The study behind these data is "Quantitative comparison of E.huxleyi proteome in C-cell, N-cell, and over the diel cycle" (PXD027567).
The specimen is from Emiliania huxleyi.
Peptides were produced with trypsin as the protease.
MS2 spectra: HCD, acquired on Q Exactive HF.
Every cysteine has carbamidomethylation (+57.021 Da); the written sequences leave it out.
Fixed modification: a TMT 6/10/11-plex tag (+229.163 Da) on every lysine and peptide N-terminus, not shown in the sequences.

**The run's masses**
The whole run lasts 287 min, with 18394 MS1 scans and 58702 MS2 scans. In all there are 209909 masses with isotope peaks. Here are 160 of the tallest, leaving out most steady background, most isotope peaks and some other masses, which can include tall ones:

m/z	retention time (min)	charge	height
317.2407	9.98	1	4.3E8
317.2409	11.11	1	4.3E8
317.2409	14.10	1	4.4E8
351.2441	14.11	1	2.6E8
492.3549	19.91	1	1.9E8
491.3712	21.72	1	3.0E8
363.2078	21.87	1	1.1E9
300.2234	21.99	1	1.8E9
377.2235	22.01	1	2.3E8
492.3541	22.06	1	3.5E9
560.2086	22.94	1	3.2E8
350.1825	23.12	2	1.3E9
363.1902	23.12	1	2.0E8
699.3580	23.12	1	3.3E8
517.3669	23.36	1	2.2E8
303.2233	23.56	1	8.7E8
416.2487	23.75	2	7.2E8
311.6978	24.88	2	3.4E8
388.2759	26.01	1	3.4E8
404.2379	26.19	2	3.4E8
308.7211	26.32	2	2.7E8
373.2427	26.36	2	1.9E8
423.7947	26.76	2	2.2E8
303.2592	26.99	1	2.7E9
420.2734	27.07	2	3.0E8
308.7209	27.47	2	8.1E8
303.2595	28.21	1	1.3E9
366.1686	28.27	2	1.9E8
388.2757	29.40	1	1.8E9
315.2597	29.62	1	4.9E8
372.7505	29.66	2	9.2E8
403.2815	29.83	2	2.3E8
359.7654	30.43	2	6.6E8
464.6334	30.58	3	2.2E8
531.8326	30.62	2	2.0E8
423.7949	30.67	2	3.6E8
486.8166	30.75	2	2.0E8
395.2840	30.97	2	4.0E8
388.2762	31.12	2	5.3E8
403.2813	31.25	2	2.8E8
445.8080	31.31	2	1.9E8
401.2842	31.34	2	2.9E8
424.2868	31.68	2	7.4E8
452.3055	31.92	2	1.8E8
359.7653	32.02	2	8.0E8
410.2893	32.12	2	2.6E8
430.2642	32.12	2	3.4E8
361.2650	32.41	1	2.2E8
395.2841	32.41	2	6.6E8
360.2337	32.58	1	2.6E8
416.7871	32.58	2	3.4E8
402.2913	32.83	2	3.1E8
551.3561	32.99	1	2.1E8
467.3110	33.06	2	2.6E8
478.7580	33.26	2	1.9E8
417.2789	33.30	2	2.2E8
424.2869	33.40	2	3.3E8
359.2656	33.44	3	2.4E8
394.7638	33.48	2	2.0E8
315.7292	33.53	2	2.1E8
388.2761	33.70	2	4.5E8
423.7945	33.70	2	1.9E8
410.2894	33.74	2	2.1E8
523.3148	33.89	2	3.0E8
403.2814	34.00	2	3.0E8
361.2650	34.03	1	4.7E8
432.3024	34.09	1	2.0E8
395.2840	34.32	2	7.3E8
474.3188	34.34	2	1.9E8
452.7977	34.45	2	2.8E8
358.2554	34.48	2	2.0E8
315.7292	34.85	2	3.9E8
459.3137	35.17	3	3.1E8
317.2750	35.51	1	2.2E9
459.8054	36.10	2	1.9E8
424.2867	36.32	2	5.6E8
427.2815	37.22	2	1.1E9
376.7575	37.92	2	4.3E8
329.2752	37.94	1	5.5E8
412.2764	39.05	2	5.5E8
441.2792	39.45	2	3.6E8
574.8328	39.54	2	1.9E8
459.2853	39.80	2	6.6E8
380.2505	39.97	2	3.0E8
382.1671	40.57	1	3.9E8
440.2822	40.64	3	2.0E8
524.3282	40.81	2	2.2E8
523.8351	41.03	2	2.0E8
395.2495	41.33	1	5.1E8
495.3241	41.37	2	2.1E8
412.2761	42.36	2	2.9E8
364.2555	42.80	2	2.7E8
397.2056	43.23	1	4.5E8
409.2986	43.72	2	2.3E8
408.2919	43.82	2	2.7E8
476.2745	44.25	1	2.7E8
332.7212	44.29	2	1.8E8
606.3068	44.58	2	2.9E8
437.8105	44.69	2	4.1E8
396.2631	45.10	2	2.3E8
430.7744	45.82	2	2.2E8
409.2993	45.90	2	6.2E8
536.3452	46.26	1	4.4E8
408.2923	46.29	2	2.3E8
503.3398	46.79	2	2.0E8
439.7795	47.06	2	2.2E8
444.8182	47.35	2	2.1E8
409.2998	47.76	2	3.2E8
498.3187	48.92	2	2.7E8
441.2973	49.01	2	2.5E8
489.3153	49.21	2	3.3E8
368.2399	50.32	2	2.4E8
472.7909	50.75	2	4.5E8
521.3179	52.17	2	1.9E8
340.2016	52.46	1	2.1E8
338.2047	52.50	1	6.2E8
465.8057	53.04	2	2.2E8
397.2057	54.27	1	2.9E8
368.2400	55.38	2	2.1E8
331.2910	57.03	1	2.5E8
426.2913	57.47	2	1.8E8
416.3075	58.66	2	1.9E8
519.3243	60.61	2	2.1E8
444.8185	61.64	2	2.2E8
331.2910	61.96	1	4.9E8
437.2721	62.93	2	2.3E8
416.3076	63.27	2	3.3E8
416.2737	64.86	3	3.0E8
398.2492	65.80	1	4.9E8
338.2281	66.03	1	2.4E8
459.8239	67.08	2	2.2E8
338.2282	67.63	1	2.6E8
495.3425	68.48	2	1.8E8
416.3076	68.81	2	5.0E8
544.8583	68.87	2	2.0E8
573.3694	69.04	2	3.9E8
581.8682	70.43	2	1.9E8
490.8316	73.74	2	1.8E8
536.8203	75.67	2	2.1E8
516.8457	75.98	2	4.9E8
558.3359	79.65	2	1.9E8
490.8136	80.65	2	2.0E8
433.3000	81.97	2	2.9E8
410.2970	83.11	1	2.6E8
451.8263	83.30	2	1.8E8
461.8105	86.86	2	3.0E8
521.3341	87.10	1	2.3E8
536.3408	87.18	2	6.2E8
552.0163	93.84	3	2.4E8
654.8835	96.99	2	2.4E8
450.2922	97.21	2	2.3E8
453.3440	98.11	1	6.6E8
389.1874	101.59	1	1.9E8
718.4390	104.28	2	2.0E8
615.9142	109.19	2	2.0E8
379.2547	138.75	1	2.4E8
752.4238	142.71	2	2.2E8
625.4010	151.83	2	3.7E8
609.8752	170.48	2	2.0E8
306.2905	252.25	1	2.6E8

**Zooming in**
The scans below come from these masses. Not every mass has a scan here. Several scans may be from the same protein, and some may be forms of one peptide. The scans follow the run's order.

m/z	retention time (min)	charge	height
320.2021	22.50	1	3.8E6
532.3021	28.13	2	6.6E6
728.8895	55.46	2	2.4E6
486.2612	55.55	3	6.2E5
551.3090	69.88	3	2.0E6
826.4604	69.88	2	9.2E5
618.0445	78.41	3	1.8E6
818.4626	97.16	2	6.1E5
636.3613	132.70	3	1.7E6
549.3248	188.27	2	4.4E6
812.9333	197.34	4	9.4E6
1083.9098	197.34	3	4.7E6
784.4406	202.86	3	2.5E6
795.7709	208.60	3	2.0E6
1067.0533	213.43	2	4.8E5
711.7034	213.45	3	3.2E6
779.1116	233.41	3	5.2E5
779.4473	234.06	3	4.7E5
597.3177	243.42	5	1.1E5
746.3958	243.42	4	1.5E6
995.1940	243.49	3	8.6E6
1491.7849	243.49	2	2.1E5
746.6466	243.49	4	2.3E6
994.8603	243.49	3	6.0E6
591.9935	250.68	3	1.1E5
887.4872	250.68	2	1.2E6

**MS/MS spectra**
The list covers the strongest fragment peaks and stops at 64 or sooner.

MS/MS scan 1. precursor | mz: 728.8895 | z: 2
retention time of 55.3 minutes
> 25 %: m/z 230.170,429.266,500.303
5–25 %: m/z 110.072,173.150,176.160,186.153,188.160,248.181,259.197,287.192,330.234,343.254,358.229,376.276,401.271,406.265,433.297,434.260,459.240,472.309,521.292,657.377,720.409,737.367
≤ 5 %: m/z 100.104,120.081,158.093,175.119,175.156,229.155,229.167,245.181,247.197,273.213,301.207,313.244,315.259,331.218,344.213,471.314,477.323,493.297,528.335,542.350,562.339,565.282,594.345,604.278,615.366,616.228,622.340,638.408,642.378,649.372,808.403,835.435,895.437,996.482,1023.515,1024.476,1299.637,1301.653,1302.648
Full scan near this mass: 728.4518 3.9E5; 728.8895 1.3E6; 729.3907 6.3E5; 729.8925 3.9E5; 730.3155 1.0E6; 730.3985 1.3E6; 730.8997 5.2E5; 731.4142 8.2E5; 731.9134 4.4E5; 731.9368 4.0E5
Candidates, best first:
1) GFSTDASEGK | high
Ions assigned:
| m/z | ion |
|---|---|
| 120.081 | immonium F |
| 230.170 | cleaved tag |
| 259.197 | a1 |
| 287.192 | b1 |
| 376.276 | y1 |
| 406.265 | a2 |
| 433.297 | y2 |
| 434.260 | b2 |
| 493.297 | a3 |
| 521.292 | b3 |
| 562.339 | y3 |
| 594.345 | a4 |
| 622.340 | b4 |
| 649.372 | y4 |
| 720.409 | y5 |
| 737.367 | b5 |
| 808.403 | b6 |
| 835.435 | y6 |
| 895.437 | b7 |
| 996.482 | a8 |
| 1023.515 | y8 |
| 1024.476 | b8 |

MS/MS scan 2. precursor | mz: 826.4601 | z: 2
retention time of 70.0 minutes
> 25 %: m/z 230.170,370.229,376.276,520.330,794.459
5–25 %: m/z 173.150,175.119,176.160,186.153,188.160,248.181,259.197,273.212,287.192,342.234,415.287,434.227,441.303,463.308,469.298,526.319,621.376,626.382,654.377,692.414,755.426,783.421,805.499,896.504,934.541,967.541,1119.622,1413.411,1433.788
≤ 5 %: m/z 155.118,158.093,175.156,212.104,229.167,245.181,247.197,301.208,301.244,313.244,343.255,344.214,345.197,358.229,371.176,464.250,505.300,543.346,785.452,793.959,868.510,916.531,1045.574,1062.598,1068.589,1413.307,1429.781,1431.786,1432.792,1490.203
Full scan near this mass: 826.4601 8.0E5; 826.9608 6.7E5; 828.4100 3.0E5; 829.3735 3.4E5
Candidates, best first:
1) GM(ox)VGQELATGSK | high
Ions assigned:
| m/z | ion |
|---|---|
| 230.170 | cleaved tag |
| 259.197 | a1 |
| 287.192 | b1 |
| 370.229 | b2-CH4SO |
| 376.276 | y1 |
| 434.227 | b2 |
| 463.308 | y2 |
| 469.298 | b3-CH4SO |
| 505.300 | a3 |
| 520.330 | y3 |
| 526.319 | b4-CH4SO |
| 621.376 | y4 |
| 654.377 | b5-CH4SO |
| 692.414 | y5 |
| 783.421 | b6-CH4SO |
| 794.459 | p-CH4SO++ |
| 805.499 | y6 |
| 896.504 | b7-CH4SO |
| 916.531 | y7-H2O |
| 934.541 | y7 |
| 967.541 | b8-CH4SO |
| 1045.574 | y8-NH3 |
| 1062.598 | y8 |
| 1068.589 | b9-CH4SO |
| 1119.622 | y9 |

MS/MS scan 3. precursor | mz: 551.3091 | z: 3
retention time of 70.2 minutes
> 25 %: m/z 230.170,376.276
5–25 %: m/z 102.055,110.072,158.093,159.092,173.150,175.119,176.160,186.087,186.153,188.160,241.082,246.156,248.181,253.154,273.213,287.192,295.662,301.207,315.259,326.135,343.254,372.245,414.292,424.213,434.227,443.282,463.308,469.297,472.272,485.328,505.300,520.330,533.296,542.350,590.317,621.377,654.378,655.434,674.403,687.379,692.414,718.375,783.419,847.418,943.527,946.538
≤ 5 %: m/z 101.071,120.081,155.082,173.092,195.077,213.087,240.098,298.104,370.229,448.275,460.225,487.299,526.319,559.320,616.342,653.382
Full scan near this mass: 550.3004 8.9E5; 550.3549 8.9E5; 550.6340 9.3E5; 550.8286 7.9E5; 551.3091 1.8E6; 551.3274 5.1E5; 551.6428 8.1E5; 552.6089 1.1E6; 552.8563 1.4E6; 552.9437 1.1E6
Same neutral mass as scan 2, in a different charge state and at about the same time. Recurring here: scan 2's b1, b2, y1, y2, y3, y4 and y5.
Candidates, best first:
1) GM(ox)VGQELATGSK | high
Ions assigned:
| m/z | ion |
|---|---|
| 101.071 | immonium Q |
| 102.055 | immonium E |
| 230.170 | cleaved tag |
| 287.192 | b1 |
| 370.229 | b2-CH4SO |
| 376.276 | y1 |
| 434.227 | b2 |
| 463.308 | y2 |
| 469.297 | b3-CH4SO |
| 505.300 | a3 |
| 520.330 | y3 |
| 526.319 | b4-CH4SO |
| 533.296 | b3 |
| 590.317 | b4 |
| 621.377 | y4 |
| 654.378 | b5-CH4SO |
| 674.403 | y5-H2O |
| 692.414 | y5 |
| 718.375 | b5 |
| 783.419 | b6-CH4SO |
| 847.418 | b6 |

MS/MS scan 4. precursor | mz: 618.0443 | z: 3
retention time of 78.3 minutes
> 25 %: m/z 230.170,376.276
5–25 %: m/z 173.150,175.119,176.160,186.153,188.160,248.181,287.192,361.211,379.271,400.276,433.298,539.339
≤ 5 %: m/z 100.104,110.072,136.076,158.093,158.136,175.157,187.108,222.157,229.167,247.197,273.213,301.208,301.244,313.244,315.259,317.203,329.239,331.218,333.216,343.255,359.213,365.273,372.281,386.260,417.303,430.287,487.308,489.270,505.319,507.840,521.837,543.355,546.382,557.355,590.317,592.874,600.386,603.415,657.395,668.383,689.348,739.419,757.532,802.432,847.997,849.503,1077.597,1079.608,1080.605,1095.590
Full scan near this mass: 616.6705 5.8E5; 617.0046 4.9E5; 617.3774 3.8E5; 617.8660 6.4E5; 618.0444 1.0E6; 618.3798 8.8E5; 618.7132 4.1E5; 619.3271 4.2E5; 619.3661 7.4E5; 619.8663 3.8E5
Candidates, best first:
1) GLKPTSAAEYK | high
Ions assigned:
| m/z | ion |
|---|---|
| 136.076 | immonium Y |
| 230.170 | cleaved tag |
| 287.192 | b1 |
| 361.211 | y4-H2O++ |
| 372.281 | a2 |
| 376.276 | y1 |
| 379.271 | b3++ |
| 400.276 | b2 |
| 521.837 | b6++ |
| 539.339 | y2 |
| 557.355 | b7++ |
| 592.874 | b8++ |
| 657.395 | b9++ |
| 668.383 | y3 |
| 739.419 | y4 |
| 757.532 | b3 |
| 1095.590 | y8 |

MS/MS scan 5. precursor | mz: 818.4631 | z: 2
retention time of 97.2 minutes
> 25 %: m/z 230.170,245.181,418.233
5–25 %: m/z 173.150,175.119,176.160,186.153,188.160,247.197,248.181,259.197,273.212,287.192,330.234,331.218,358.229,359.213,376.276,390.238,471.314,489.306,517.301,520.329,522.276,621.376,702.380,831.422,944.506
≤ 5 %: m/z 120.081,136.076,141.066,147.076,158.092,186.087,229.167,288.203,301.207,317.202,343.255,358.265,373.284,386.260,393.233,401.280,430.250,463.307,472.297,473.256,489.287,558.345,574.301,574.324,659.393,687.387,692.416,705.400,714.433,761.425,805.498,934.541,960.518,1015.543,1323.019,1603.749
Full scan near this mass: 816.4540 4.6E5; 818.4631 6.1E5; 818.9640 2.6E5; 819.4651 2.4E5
Compared with scan 3, this peptide measures about 15.99 Da lighter. The peaks in common include scan 3's b1, y1, y2, y3, y4 and y5. Moved by the same mass: scan 3's b2 to 418.233, b3 to 517.301, b4 to 574.324, b5 to 702.380, b6 to 831.422.
Candidates, best first:
1) GMVGQELATGSK | high
Ions assigned:
| m/z | ion |
|---|---|
| 230.170 | cleaved tag |
| 259.197 | a1 |
| 287.192 | b1 |
| 358.265 | y1-H2O |
| 376.276 | y1 |
| 390.238 | a2 |
| 418.233 | b2 |
| 463.307 | y2 |
| 489.306 | a3 |
| 517.301 | b3 |
| 520.329 | y3 |
| 574.324 | b4 |
| 621.376 | y4 |
| 692.416 | y5 |
| 702.380 | b5 |
| 805.498 | y6 |
| 831.422 | b6 |
| 934.541 | y7 |
| 944.506 | b7 |
| 1015.543 | b8 |

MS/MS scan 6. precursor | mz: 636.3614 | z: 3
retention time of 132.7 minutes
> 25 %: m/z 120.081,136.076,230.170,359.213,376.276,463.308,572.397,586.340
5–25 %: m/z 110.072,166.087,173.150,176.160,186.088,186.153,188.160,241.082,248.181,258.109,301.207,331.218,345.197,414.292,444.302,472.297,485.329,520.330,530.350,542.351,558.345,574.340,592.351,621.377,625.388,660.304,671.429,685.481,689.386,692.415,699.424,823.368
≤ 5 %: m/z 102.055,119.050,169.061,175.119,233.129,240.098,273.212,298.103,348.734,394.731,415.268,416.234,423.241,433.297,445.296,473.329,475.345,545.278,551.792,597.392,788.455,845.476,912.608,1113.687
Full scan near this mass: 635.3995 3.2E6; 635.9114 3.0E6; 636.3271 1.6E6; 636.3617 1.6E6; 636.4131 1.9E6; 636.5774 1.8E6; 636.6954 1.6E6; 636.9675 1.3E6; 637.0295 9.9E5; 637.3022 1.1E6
Relative to scan 2, this peptide measures about 255.16 Da heavier. Shared peaks include that scan's y1, y2, y3, y4 and y5. Shifted by that mass: that scan's b1 to 542.351 (b4 here), b2 to 689.386 (b5 here).
Candidates, best first:
1) AIAGM(ox)VGQELATGSK | high
Ions assigned:
| m/z | ion |
|---|---|
| 102.055 | immonium E |
| 230.170 | cleaved tag |
| 273.212 | a1 |
| 301.207 | b1 |
| 376.276 | y1 |
| 414.292 | b2 |
| 445.296 | y2-H2O |
| 463.308 | y2 |
| 485.329 | b3 |
| 520.330 | y3 |
| 542.351 | b4 |
| 621.377 | y4 |
| 625.388 | b5-CH4SO |
| 689.386 | b5 |
| 692.415 | y5 |
| 788.455 | b6 |
| 845.476 | b7 |

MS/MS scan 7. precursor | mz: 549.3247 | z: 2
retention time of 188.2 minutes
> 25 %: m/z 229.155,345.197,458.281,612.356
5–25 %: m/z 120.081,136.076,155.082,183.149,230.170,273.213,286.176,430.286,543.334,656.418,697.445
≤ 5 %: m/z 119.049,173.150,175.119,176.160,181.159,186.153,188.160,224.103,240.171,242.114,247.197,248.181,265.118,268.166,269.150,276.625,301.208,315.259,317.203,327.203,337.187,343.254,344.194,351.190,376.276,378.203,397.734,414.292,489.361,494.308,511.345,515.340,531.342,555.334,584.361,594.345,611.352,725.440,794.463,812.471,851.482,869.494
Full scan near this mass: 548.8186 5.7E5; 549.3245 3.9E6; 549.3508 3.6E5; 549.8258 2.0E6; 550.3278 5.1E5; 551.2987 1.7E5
Candidates, best first:
1) DLPGISGPL | high
Ions assigned:
| m/z | ion |
|---|---|
| 155.082 | internal PG |
| 224.103 | internal SGP-H2O |
| 229.155 | y2 |
| 230.170 | cleaved tag |
| 242.114 | internal SGP |
| 268.166 | y3-H2O |
| 286.176 | y3 |
| 317.203 | a1 |
| 345.197 | b1 |
| 430.286 | a2 |
| 458.281 | b2 |
| 555.334 | b3 |
| 584.361 | a4 |
| 594.345 | b4-H2O |
| 612.356 | b4 |
| 697.445 | a5 |
| 725.440 | b5 |
| 794.463 | b6-H2O |
| 812.471 | b6 |
| 851.482 | b7-H2O |
| 869.494 | b7 |

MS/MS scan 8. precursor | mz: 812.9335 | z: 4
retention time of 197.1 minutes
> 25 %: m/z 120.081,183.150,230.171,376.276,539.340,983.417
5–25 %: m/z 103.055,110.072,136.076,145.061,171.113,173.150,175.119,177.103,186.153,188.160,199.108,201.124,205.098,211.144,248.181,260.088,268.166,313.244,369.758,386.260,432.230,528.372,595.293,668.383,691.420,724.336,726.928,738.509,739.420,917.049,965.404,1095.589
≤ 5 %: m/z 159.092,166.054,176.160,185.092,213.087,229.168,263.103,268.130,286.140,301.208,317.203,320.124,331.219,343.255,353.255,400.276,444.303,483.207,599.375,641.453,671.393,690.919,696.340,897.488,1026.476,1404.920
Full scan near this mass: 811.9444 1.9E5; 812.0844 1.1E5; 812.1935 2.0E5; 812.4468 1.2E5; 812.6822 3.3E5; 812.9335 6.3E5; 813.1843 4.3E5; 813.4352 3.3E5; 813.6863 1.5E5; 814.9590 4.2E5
Candidates, best first:
1) SDYESGDLGFDPLGLKPTSAAEYK with an M+1 precursor | high
Ions assigned:
| m/z | ion |
|---|---|
| 120.081 | immonium F |
| 136.076 | immonium Y |
| 145.061 | internal SG |
| 171.113 | internal LG |
| 177.103 | internal GF-CO |
| 183.150 | internal PL-CO |
| 185.092 | internal DP-CO |
| 199.108 | internal PT |
| 205.098 | internal GF |
| 211.144 | internal PL |
| 213.087 | internal DP |
| 230.171 | cleaved tag |
| 260.088 | internal SGD |
| 263.103 | internal FD |
| 268.166 | internal PLG |
| 286.140 | internal GDL |
| 317.203 | b1 |
| 320.124 | internal GFD |
| 376.276 | y1 |
| 432.230 | b2 |
| 528.372 | internal GLK |
| 539.340 | y2 |
| 595.293 | b3 |
| 641.453 | internal LGLK |
| 668.383 | y3 |
| 696.340 | a4 |
| 724.336 | b4 |
| 726.928 | y9++ |
| 738.509 | internal PLGLK |
| 739.420 | y4 |
| 897.488 | y6 |
| 917.049 | y13++ |
| 965.404 | b7-H2O |
| 983.417 | b7 |
| 1095.589 | y8 |

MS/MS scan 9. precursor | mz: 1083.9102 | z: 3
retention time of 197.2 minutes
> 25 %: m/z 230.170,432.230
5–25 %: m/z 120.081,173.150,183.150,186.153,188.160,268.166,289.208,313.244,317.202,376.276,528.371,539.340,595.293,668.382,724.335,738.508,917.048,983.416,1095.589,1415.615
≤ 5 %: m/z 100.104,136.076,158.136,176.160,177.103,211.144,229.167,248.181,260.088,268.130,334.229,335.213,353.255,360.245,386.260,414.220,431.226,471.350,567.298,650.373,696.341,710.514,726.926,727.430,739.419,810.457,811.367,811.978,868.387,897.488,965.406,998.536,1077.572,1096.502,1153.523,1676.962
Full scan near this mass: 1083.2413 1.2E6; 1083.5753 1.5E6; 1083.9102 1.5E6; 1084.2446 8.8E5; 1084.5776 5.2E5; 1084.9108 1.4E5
Candidates, best first:
1) SDYESGDLGFDPLGLKPTSAAEYK with an M+2 precursor | high
Ions assigned:
| m/z | ion |
|---|---|
| 120.081 | immonium F |
| 136.076 | immonium Y |
| 183.150 | internal PL-CO |
| 211.144 | internal PL |
| 230.170 | cleaved tag |
| 260.088 | internal SGD |
| 268.166 | internal PLG |
| 289.208 | a1 |
| 317.202 | b1 |
| 376.276 | y1 |
| 414.220 | b2-H2O |
| 432.230 | b2 |
| 471.350 | internal LK |
| 528.371 | internal GLK |
| 539.340 | y2 |
| 567.298 | a3 |
| 595.293 | b3 |
| 650.373 | y3-H2O |
| 668.382 | y3 |
| 696.341 | a4 |
| 724.335 | b4 |
| 726.926 | y9++ |
| 727.430 | y9++ iso1 |
| 738.508 | internal PLGLK |
| 739.419 | y4 |
| 810.457 | y5 |
| 811.367 | b5 |
| 811.978 | y11++ |
| 868.387 | b6 |
| 897.488 | y6 |
| 917.048 | y13++ |
| 965.406 | b7-H2O |
| 983.416 | b7 |
| 998.536 | y7 |
| 1077.572 | p-NH3+++ |
| 1095.589 | y8 |
| 1096.502 | b8 |
| 1153.523 | b9 |
| 1415.615 | b11 |

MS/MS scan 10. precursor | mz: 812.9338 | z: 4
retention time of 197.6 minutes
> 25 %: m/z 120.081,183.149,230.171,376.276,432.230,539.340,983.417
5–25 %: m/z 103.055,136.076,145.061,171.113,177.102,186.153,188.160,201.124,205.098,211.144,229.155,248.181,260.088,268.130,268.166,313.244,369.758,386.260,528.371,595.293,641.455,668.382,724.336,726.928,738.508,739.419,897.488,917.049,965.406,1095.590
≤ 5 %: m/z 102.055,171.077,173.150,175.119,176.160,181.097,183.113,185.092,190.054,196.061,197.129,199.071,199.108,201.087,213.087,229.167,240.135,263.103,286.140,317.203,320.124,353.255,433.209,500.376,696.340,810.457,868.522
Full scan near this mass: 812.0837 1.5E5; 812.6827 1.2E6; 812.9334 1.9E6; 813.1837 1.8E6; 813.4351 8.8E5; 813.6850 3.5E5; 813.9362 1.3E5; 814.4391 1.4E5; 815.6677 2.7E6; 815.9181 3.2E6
Candidates, best first:
1) SDYESGDLGFDPLGLKPTSAAEYK with an M+1 precursor | high
Ions assigned:
| m/z | ion |
|---|---|
| 102.055 | immonium E |
| 120.081 | immonium F |
| 136.076 | immonium Y |
| 145.061 | internal SG |
| 171.113 | internal LG |
| 177.102 | internal GF-CO |
| 181.097 | internal PT-H2O |
| 183.149 | internal PL-CO |
| 185.092 | internal DP-CO |
| 199.108 | internal PT |
| 201.087 | internal AE |
| 205.098 | internal GF |
| 211.144 | internal PL |
| 213.087 | internal DP |
| 230.171 | cleaved tag |
| 260.088 | internal SGD |
| 263.103 | internal FD |
| 268.166 | internal PLG |
| 286.140 | internal GDL |
| 317.203 | b1 |
| 320.124 | internal GFD |
| 376.276 | y1 |
| 432.230 | b2 |
| 433.209 | internal DLGF |
| 528.371 | internal GLK |
| 539.340 | y2 |
| 595.293 | b3 |
| 641.455 | internal LGLK |
| 668.382 | y3 |
| 696.340 | a4 |
| 724.336 | b4 |
| 726.928 | y9++ |
| 738.508 | internal PLGLK |
| 739.419 | y4 |
| 810.457 | y5 |
| 868.522 | y12++ |
| 897.488 | y6 |
| 917.049 | y13++ |
| 965.406 | b7-H2O |
| 983.417 | b7 |
| 1095.590 | y8 |

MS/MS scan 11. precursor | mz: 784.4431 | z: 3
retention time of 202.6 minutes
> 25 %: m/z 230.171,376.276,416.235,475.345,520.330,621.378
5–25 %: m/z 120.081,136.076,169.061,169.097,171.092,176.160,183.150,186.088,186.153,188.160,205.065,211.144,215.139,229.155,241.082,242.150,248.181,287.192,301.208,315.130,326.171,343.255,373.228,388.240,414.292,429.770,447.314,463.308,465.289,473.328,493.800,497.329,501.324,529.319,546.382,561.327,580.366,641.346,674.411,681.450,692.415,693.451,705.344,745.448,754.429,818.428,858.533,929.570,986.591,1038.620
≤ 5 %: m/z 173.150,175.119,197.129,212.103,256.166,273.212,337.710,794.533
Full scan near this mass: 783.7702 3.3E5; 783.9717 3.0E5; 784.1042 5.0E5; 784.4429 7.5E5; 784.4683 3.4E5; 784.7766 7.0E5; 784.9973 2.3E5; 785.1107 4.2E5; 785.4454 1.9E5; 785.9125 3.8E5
Relative to scan 6, the neutral mass is about 444.25 Da heavier. Shared peaks include that scan's y1, y2, y3, y4 and y5. Moved by the same mass: that scan's b1 to 745.448 (b5 here), b2 to 858.533 (b6 here), b3 to 929.570 (b7 here), b4 to 986.591 (b8 here).
Candidates, best first:
1) LAM(ox)IAIAGM(ox)VGQELATGSK | high
Ions assigned:
| m/z | ion |
|---|---|
| 230.171 | cleaved tag |
| 242.150 | internal IAG |
| 256.166 | internal AIA |
| 315.130 | internal GQE |
| 337.710 | y5-H2O++ |
| 343.255 | b1 |
| 376.276 | y1 |
| 414.292 | b2 |
| 463.308 | y2 |
| 497.329 | b3-CH4SO |
| 520.330 | y3 |
| 561.327 | b3 |
| 621.378 | y4 |
| 674.411 | b4 |
| 681.450 | b5-CH4SO |
| 692.415 | y5 |
| 745.448 | b5 |
| 794.533 | b6-CH4SO |
| 858.533 | b6 |
| 929.570 | b7 |
| 986.591 | b8 |

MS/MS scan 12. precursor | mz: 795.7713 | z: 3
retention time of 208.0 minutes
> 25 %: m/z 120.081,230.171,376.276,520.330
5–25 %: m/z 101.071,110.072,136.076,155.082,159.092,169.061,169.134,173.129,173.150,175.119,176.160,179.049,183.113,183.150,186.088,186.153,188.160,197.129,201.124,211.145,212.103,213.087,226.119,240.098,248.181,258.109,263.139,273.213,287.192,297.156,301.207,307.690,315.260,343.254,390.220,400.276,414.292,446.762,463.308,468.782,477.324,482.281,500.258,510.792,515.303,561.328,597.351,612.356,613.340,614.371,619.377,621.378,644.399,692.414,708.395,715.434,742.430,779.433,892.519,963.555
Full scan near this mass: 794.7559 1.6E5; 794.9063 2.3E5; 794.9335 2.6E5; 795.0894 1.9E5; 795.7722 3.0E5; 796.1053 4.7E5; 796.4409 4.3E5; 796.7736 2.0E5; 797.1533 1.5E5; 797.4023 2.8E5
Relative to scan 6, the neutral mass is about 478.23 Da heavier. The peaks in common include scan 6's y1, y2, y3, y4 and y5. Shifted by that mass: scan 6's b1 to 779.433 (b5 here), b2 to 892.519 (b6 here), b3 to 963.555 (b7 here).
Candidates, best first:
1) LAM(ox)FAIAGM(ox)VGQELATGSK | high
Ions assigned:
| m/z | ion |
|---|---|
| 101.071 | immonium Q |
| 120.081 | immonium F |
| 230.171 | cleaved tag |
| 315.260 | a1 |
| 343.254 | b1 |
| 376.276 | y1 |
| 414.292 | b2 |
| 463.308 | y2 |
| 520.330 | y3 |
| 561.328 | b3 |
| 621.378 | y4 |
| 644.399 | b4-CH4SO |
| 692.414 | y5 |
| 708.395 | b4 |
| 715.434 | b5-CH4SO |
| 779.433 | b5 |
| 892.519 | b6 |
| 963.555 | b7 |

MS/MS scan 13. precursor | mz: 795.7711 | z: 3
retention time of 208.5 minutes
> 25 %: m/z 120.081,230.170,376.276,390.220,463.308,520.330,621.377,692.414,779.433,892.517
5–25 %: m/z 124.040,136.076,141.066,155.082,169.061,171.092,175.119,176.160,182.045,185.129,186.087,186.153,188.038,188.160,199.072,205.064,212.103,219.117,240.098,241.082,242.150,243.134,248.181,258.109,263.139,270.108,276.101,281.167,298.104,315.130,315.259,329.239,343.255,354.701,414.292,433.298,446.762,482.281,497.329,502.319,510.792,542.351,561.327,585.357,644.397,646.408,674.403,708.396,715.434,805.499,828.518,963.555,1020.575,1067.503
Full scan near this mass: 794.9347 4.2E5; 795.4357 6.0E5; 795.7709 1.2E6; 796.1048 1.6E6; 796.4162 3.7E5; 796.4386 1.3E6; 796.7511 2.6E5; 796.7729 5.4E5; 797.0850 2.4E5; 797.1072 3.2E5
The same precursor as scan 12. Recurring here: scan 12's b5, b6, b7, y1, y2, y3, y4 and y5.
Candidates, best first:
1) LAM(ox)FAIAGM(ox)VGQELATGSK | high
Ions assigned:
| m/z | ion |
|---|---|
| 120.081 | immonium F |
| 185.129 | internal AI |
| 186.087 | internal GQ |
| 205.064 | internal GM(ox) |
| 230.170 | cleaved tag |
| 240.098 | internal QE-H2O |
| 242.150 | internal IAG |
| 243.134 | internal EL |
| 258.109 | internal QE |
| 276.101 | internal AGM(ox) |
| 315.130 | internal GQE |
| 315.259 | a1 |
| 343.255 | b1 |
| 376.276 | y1 |
| 414.292 | b2 |
| 463.308 | y2 |
| 497.329 | b3-CH4SO |
| 502.319 | y3-H2O |
| 520.330 | y3 |
| 561.327 | b3 |
| 621.377 | y4 |
| 644.397 | b4-CH4SO |
| 674.403 | y5-H2O |
| 692.414 | y5 |
| 708.396 | b4 |
| 715.434 | b5-CH4SO |
| 779.433 | b5 |
| 805.499 | y6 |
| 828.518 | b6-CH4SO |
| 892.517 | b6 |
| 963.555 | b7 |
| 1020.575 | b8 |

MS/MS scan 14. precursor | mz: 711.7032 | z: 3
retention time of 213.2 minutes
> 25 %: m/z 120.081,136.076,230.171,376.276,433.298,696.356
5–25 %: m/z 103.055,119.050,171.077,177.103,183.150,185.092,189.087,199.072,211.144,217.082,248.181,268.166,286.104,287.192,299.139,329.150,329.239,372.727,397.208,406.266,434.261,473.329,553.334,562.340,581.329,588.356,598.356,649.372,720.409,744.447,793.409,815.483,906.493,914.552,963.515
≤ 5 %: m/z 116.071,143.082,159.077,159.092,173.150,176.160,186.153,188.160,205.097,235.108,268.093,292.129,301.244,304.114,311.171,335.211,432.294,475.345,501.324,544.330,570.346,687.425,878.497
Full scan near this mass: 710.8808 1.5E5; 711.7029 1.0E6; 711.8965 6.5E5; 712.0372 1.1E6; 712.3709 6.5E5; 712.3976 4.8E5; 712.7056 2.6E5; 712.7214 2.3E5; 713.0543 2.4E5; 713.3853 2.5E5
Relative to scan 1, this peptide measures about 676.32 Da heavier. Shared peaks include that scan's b1, b2, y1, y2, y3, y4 and y5.
Candidates, best first:
1) GFFDPLGFSTDASEGK | high
Ions assigned:
| m/z | ion |
|---|---|
| 120.081 | immonium F |
| 159.077 | internal AS |
| 171.077 | internal ST-H2O |
| 177.103 | internal GF-CO |
| 183.150 | internal PL-CO |
| 189.087 | internal ST |
| 199.072 | internal TD-H2O |
| 205.097 | internal GF |
| 211.144 | internal PL |
| 217.082 | internal TD |
| 230.171 | cleaved tag |
| 235.108 | internal FS |
| 268.166 | internal PLG |
| 286.104 | internal STD-H2O |
| 287.192 | b1 |
| 292.129 | internal GFS |
| 304.114 | internal STD |
| 376.276 | y1 |
| 406.266 | a2 |
| 433.298 | y2 |
| 434.261 | b2 |
| 544.330 | y3-H2O |
| 553.334 | a3 |
| 562.340 | y3 |
| 581.329 | b3 |
| 649.372 | y4 |
| 696.356 | b4 |
| 720.409 | y5 |
| 793.409 | b5 |
| 878.497 | a6 |
| 906.493 | b6 |
| 963.515 | b7 |

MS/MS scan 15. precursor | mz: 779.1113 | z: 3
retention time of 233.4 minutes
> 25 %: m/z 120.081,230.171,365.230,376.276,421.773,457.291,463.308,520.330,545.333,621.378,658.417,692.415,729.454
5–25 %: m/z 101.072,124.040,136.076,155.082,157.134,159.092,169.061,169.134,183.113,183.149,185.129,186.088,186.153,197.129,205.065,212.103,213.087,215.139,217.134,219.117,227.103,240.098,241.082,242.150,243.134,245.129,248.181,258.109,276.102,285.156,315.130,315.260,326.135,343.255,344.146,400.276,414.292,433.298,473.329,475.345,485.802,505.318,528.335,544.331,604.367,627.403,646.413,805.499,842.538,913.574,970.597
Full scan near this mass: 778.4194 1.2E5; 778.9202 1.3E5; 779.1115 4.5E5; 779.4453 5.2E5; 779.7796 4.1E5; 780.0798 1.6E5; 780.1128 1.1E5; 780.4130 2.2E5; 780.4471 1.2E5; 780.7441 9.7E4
Relative to scan 11, the neutral mass is about 16.00 Da lighter. The peaks in common include that scan's b1, b2, y1, y2, y3, y4 and y5. Moved by the same mass: scan 11's b3 to 545.333, b4 to 658.417, b5 to 729.454, b6 to 842.538, b7 to 913.574.
Candidates, best first:
1) LAMIAIAGM(ox)VGQELATGSK | high
Ions assigned:
| m/z | ion |
|---|---|
| 101.072 | immonium Q |
| 157.134 | internal IA-CO |
| 185.129 | internal IA |
| 186.088 | internal GQ |
| 205.065 | internal GM(ox) |
| 215.139 | internal EL-CO |
| 230.171 | cleaved tag |
| 240.098 | internal QE-H2O |
| 242.150 | internal IAG |
| 243.134 | internal EL |
| 258.109 | internal QE |
| 276.102 | internal AGM(ox) |
| 285.156 | internal VGQ |
| 315.130 | internal GQE |
| 315.260 | a1 |
| 343.255 | b1 |
| 376.276 | y1 |
| 414.292 | b2 |
| 463.308 | y2 |
| 520.330 | y3 |
| 545.333 | b3 |
| 621.378 | y4 |
| 658.417 | b4 |
| 692.415 | y5 |
| 729.454 | b5 |
| 805.499 | y6 |
| 842.538 | b6 |
| 913.574 | b7 |
| 970.597 | b8 |

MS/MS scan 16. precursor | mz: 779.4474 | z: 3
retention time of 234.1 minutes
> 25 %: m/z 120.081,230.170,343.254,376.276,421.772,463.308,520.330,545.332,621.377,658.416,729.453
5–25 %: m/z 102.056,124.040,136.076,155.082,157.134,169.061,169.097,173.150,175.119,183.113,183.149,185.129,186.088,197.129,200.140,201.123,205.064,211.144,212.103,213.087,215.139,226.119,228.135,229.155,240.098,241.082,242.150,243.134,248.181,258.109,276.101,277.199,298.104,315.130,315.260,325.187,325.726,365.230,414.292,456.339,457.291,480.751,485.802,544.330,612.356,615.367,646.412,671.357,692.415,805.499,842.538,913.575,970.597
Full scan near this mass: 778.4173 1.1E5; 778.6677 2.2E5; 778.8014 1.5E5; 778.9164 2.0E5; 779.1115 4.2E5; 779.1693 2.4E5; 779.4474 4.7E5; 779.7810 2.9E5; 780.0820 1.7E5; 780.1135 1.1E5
Candidates, best first:
1) LAMIAIAGM(ox)VGQELATGSK with an M+1 precursor | high
Ions assigned:
| m/z | ion |
|---|---|
| 102.056 | immonium E |
| 157.134 | internal IA-CO |
| 185.129 | internal IA |
| 186.088 | internal GQ |
| 205.064 | internal GM(ox) |
| 215.139 | internal EL-CO |
| 230.170 | cleaved tag |
| 240.098 | internal QE-H2O |
| 242.150 | internal IAG |
| 243.134 | internal EL |
| 258.109 | internal QE |
| 276.101 | internal AGM(ox) |
| 315.130 | internal GQE |
| 315.260 | a1 |
| 343.254 | b1 |
| 376.276 | y1 |
| 414.292 | b2 |
| 463.308 | y2 |
| 520.330 | y3 |
| 545.332 | b3 |
| 621.377 | y4 |
| 658.416 | b4 |
| 692.415 | y5 |
| 729.453 | b5 |
| 805.499 | y6 |
| 842.538 | b6 |
| 913.575 | b7 |
| 970.597 | b8 |

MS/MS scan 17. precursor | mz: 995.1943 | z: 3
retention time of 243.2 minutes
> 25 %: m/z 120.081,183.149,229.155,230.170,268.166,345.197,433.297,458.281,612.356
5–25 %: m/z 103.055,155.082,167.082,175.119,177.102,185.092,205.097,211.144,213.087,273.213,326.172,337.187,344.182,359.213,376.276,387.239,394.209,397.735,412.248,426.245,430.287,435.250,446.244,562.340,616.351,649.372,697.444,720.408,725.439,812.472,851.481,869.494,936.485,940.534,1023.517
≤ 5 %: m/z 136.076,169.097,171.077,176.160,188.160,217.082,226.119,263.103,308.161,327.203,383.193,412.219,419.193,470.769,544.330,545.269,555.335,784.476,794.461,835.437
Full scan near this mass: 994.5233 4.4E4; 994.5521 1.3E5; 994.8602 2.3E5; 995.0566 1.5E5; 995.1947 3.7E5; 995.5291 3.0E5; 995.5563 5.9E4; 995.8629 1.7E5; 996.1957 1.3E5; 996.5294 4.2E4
Candidates, best first:
1) DLPGISGPLGFFDPLGFSTDASEGK with an M+1 precursor | high
Ions assigned:
| m/z | ion |
|---|---|
| 120.081 | immonium F |
| 155.082 | internal PG |
| 177.102 | internal GF-CO |
| 183.149 | internal LP-CO |
| 185.092 | internal DP-CO |
| 205.097 | internal GF |
| 211.144 | internal LP |
| 213.087 | internal DP |
| 217.082 | internal TD |
| 230.170 | cleaved tag |
| 263.103 | internal FD |
| 268.166 | internal LPG |
| 326.172 | internal DPL |
| 345.197 | b1 |
| 376.276 | y1 |
| 383.193 | internal DPLG |
| 412.219 | internal PGISG |
| 430.287 | a2 |
| 433.297 | y2 |
| 458.281 | b2 |
| 544.330 | y3-H2O |
| 555.335 | b3 |
| 562.340 | y3 |
| 612.356 | b4 |
| 649.372 | y4 |
| 697.444 | a5 |
| 720.408 | y5 |
| 725.439 | b5 |
| 784.476 | a6 |
| 794.461 | b6-H2O |
| 812.472 | b6 |
| 835.437 | y6 |
| 851.481 | b7-H2O |
| 869.494 | b7 |
| 936.485 | y7 |
| 1023.517 | y8 |

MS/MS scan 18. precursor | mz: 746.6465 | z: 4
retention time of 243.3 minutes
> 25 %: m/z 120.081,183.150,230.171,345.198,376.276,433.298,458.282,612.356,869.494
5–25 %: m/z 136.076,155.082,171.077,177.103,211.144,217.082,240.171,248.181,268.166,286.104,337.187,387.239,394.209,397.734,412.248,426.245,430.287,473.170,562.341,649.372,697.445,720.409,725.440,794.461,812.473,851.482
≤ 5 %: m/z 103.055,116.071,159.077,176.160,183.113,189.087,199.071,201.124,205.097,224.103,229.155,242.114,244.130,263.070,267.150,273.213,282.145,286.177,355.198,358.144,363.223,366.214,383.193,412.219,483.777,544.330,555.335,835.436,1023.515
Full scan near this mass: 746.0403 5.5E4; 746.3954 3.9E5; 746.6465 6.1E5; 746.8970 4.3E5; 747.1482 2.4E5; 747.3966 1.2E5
Candidates, best first:
1) DLPGISGPLGFFDPLGFSTDASEGK with an M+1 precursor | high
Ions assigned:
| m/z | ion |
|---|---|
| 120.081 | immonium F |
| 155.082 | internal PG |
| 159.077 | internal AS |
| 171.077 | internal ST-H2O |
| 177.103 | internal GF-CO |
| 183.113 | internal IS-H2O |
| 183.150 | internal LP-CO |
| 189.087 | internal ST |
| 199.071 | internal TD-H2O |
| 201.124 | internal IS |
| 205.097 | internal GF |
| 211.144 | internal LP |
| 217.082 | internal TD |
| 224.103 | internal SGP-H2O |
| 230.171 | cleaved tag |
| 242.114 | internal SGP |
| 268.166 | internal LPG |
| 345.198 | b1 |
| 355.198 | internal PGIS |
| 376.276 | y1 |
| 383.193 | internal DPLG |
| 412.219 | internal PGISG |
| 430.287 | a2 |
| 433.298 | y2 |
| 458.282 | b2 |
| 544.330 | y3-H2O |
| 555.335 | b3 |
| 562.341 | y3 |
| 612.356 | b4 |
| 649.372 | y4 |
| 697.445 | a5 |
| 720.409 | y5 |
| 725.440 | b5 |
| 794.461 | b6-H2O |
| 812.473 | b6 |
| 835.436 | y6 |
| 851.482 | b7-H2O |
| 869.494 | b7 |
| 1023.515 | y8 |

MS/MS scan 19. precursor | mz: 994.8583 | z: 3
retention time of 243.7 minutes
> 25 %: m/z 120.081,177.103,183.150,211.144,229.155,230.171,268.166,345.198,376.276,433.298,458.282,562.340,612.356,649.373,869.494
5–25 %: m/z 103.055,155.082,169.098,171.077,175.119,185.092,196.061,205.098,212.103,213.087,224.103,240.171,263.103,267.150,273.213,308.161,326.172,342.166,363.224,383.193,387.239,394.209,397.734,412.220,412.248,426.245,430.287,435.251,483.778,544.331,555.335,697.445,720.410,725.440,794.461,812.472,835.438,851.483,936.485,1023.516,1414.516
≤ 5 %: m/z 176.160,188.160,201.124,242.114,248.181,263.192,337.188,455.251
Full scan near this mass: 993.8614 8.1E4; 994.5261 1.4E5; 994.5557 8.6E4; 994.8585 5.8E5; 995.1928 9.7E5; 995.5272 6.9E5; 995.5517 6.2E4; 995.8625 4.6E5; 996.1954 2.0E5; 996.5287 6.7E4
Against scan 14, the neutral mass is about 849.47 Da heavier. Shared peaks include that scan's y1, y2, y3, y4 and y5.
Candidates, best first:
1) DLPGISGPLGFFDPLGFSTDASEGK | high
Ions assigned:
| m/z | ion |
|---|---|
| 120.081 | immonium F |
| 155.082 | internal PG |
| 177.103 | internal GF-CO |
| 183.150 | internal LP-CO |
| 185.092 | internal DP-CO |
| 201.124 | internal IS |
| 205.098 | internal GF |
| 211.144 | internal LP |
| 213.087 | internal DP |
| 224.103 | internal SGP-H2O |
| 230.171 | cleaved tag |
| 242.114 | internal SGP |
| 263.103 | internal FD |
| 268.166 | internal LPG |
| 326.172 | internal DPL |
| 345.198 | b1 |
| 376.276 | y1 |
| 383.193 | internal DPLG |
| 412.220 | internal PGISG |
| 430.287 | a2 |
| 433.298 | y2 |
| 458.282 | b2 |
| 544.331 | y3-H2O |
| 555.335 | b3 |
| 562.340 | y3 |
| 612.356 | b4 |
| 649.373 | y4 |
| 697.445 | a5 |
| 720.410 | y5 |
| 725.440 | b5 |
| 794.461 | b6-H2O |
| 812.472 | b6 |
| 835.438 | y6 |
| 851.483 | b7-H2O |
| 869.494 | b7 |
| 936.485 | y7 |
| 1023.516 | y8 |

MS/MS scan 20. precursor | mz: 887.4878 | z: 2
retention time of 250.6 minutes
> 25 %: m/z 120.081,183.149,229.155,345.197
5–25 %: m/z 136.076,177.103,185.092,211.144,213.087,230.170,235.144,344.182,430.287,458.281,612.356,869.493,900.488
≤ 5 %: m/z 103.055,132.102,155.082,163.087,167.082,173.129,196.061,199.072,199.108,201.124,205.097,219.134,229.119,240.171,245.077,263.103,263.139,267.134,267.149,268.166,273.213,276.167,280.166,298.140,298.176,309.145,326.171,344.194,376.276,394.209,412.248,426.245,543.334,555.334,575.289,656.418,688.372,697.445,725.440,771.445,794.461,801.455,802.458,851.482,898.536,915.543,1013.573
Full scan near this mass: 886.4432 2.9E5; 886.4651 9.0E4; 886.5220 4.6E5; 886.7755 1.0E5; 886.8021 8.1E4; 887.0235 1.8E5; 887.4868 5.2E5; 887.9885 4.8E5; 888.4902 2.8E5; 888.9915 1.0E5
Compared with scan 7, the neutral mass is about 676.33 Da heavier. Recurring here: that scan's b1, b2, b3, b4, b5, b7 and y2.
Candidates, best first:
1) DLPGISGPLGFFDPL | high
Ions assigned:
| m/z | ion |
|---|---|
| 120.081 | immonium F |
| 132.102 | y1 |
| 155.082 | internal PG |
| 173.129 | internal IS-CO |
| 177.103 | internal GF-CO |
| 185.092 | internal DP-CO |
| 201.124 | internal IS |
| 205.097 | internal GF |
| 211.144 | y2-H2O |
| 213.087 | internal DP |
| 229.155 | y2 |
| 230.170 | cleaved tag |
| 263.103 | internal FD |
| 268.166 | internal LPG |
| 326.171 | y3-H2O |
| 344.182 | y3 |
| 345.197 | b1 |
| 430.287 | a2 |
| 458.281 | b2 |
| 555.334 | b3 |
| 612.356 | b4 |
| 697.445 | a5 |
| 725.440 | b5 |
| 794.461 | b6-H2O |
| 851.482 | b7-H2O |
| 869.493 | b7 |

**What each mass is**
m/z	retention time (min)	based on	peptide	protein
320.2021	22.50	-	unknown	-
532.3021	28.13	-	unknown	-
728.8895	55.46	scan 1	GFSTDASEGK	Light harvesting protein (A0A7S3S9H0)
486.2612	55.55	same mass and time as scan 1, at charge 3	GFSTDASEGK	Light harvesting protein (A0A7S3S9H0)
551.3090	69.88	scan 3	GM(ox)VGQELATGSK	Light harvesting protein (A0A7S3S9H0)
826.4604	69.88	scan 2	GM(ox)VGQELATGSK	Light harvesting protein (A0A7S3S9H0)
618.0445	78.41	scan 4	GLKPTSAAEYK	Light harvesting protein (A0A7S3S9H0)
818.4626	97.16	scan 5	GMVGQELATGSK	Light harvesting protein (A0A7S3S9H0)
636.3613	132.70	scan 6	AIAGM(ox)VGQELATGSK	Light harvesting protein (A0A7S3S9H0)
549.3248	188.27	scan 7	DLPGISGPL	Light harvesting protein (A0A7S3S9H0)
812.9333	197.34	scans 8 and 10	SDYESGDLGFDPLGLKPTSAAEYK with an M+1 precursor	Light harvesting protein (A0A7S3S9H0)
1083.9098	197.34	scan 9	SDYESGDLGFDPLGLKPTSAAEYK with an M+2 precursor	Light harvesting protein (A0A7S3S9H0)
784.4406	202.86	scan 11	LAM(ox)IAIAGM(ox)VGQELATGSK	a variant or close relative of Light harvesting protein (A0A7S3S9H0)
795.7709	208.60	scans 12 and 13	LAM(ox)FAIAGM(ox)VGQELATGSK	Light harvesting protein (A0A7S3S9H0)
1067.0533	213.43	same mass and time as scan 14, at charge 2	GFFDPLGFSTDASEGK	Light harvesting protein (A0A7S3S9H0)
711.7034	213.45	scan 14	GFFDPLGFSTDASEGK	Light harvesting protein (A0A7S3S9H0)
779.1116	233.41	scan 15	LAMIAIAGM(ox)VGQELATGSK	a variant or close relative of Light harvesting protein (A0A7S3S9H0)
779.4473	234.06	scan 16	LAMIAIAGM(ox)VGQELATGSK with an M+1 precursor	a variant or close relative of Light harvesting protein (A0A7S3S9H0)
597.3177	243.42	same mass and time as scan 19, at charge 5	DLPGISGPLGFFDPLGFSTDASEGK	Light harvesting protein (A0A7S3S9H0)
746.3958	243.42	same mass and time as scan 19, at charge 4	DLPGISGPLGFFDPLGFSTDASEGK	Light harvesting protein (A0A7S3S9H0)
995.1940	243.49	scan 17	DLPGISGPLGFFDPLGFSTDASEGK with an M+1 precursor	Light harvesting protein (A0A7S3S9H0)
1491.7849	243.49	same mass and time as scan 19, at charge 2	DLPGISGPLGFFDPLGFSTDASEGK	Light harvesting protein (A0A7S3S9H0)
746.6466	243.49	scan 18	DLPGISGPLGFFDPLGFSTDASEGK with an M+1 precursor	Light harvesting protein (A0A7S3S9H0)
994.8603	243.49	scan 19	DLPGISGPLGFFDPLGFSTDASEGK	Light harvesting protein (A0A7S3S9H0)
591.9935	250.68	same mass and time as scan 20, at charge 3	DLPGISGPLGFFDPL	Light harvesting protein (A0A7S3S9H0)
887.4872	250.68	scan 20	DLPGISGPLGFFDPL	Light harvesting protein (A0A7S3S9H0)

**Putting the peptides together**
- Scans 1, 2, 3, 4, 5, 6, 7, 8, 9, 10, 11, 12, 13, 14, 15, 16, 17, 18, 19 and 20: 11 peptides of Light harvesting protein (EHUX00137_LOCUS16671, A0A7S3S9H0) or of its close relatives.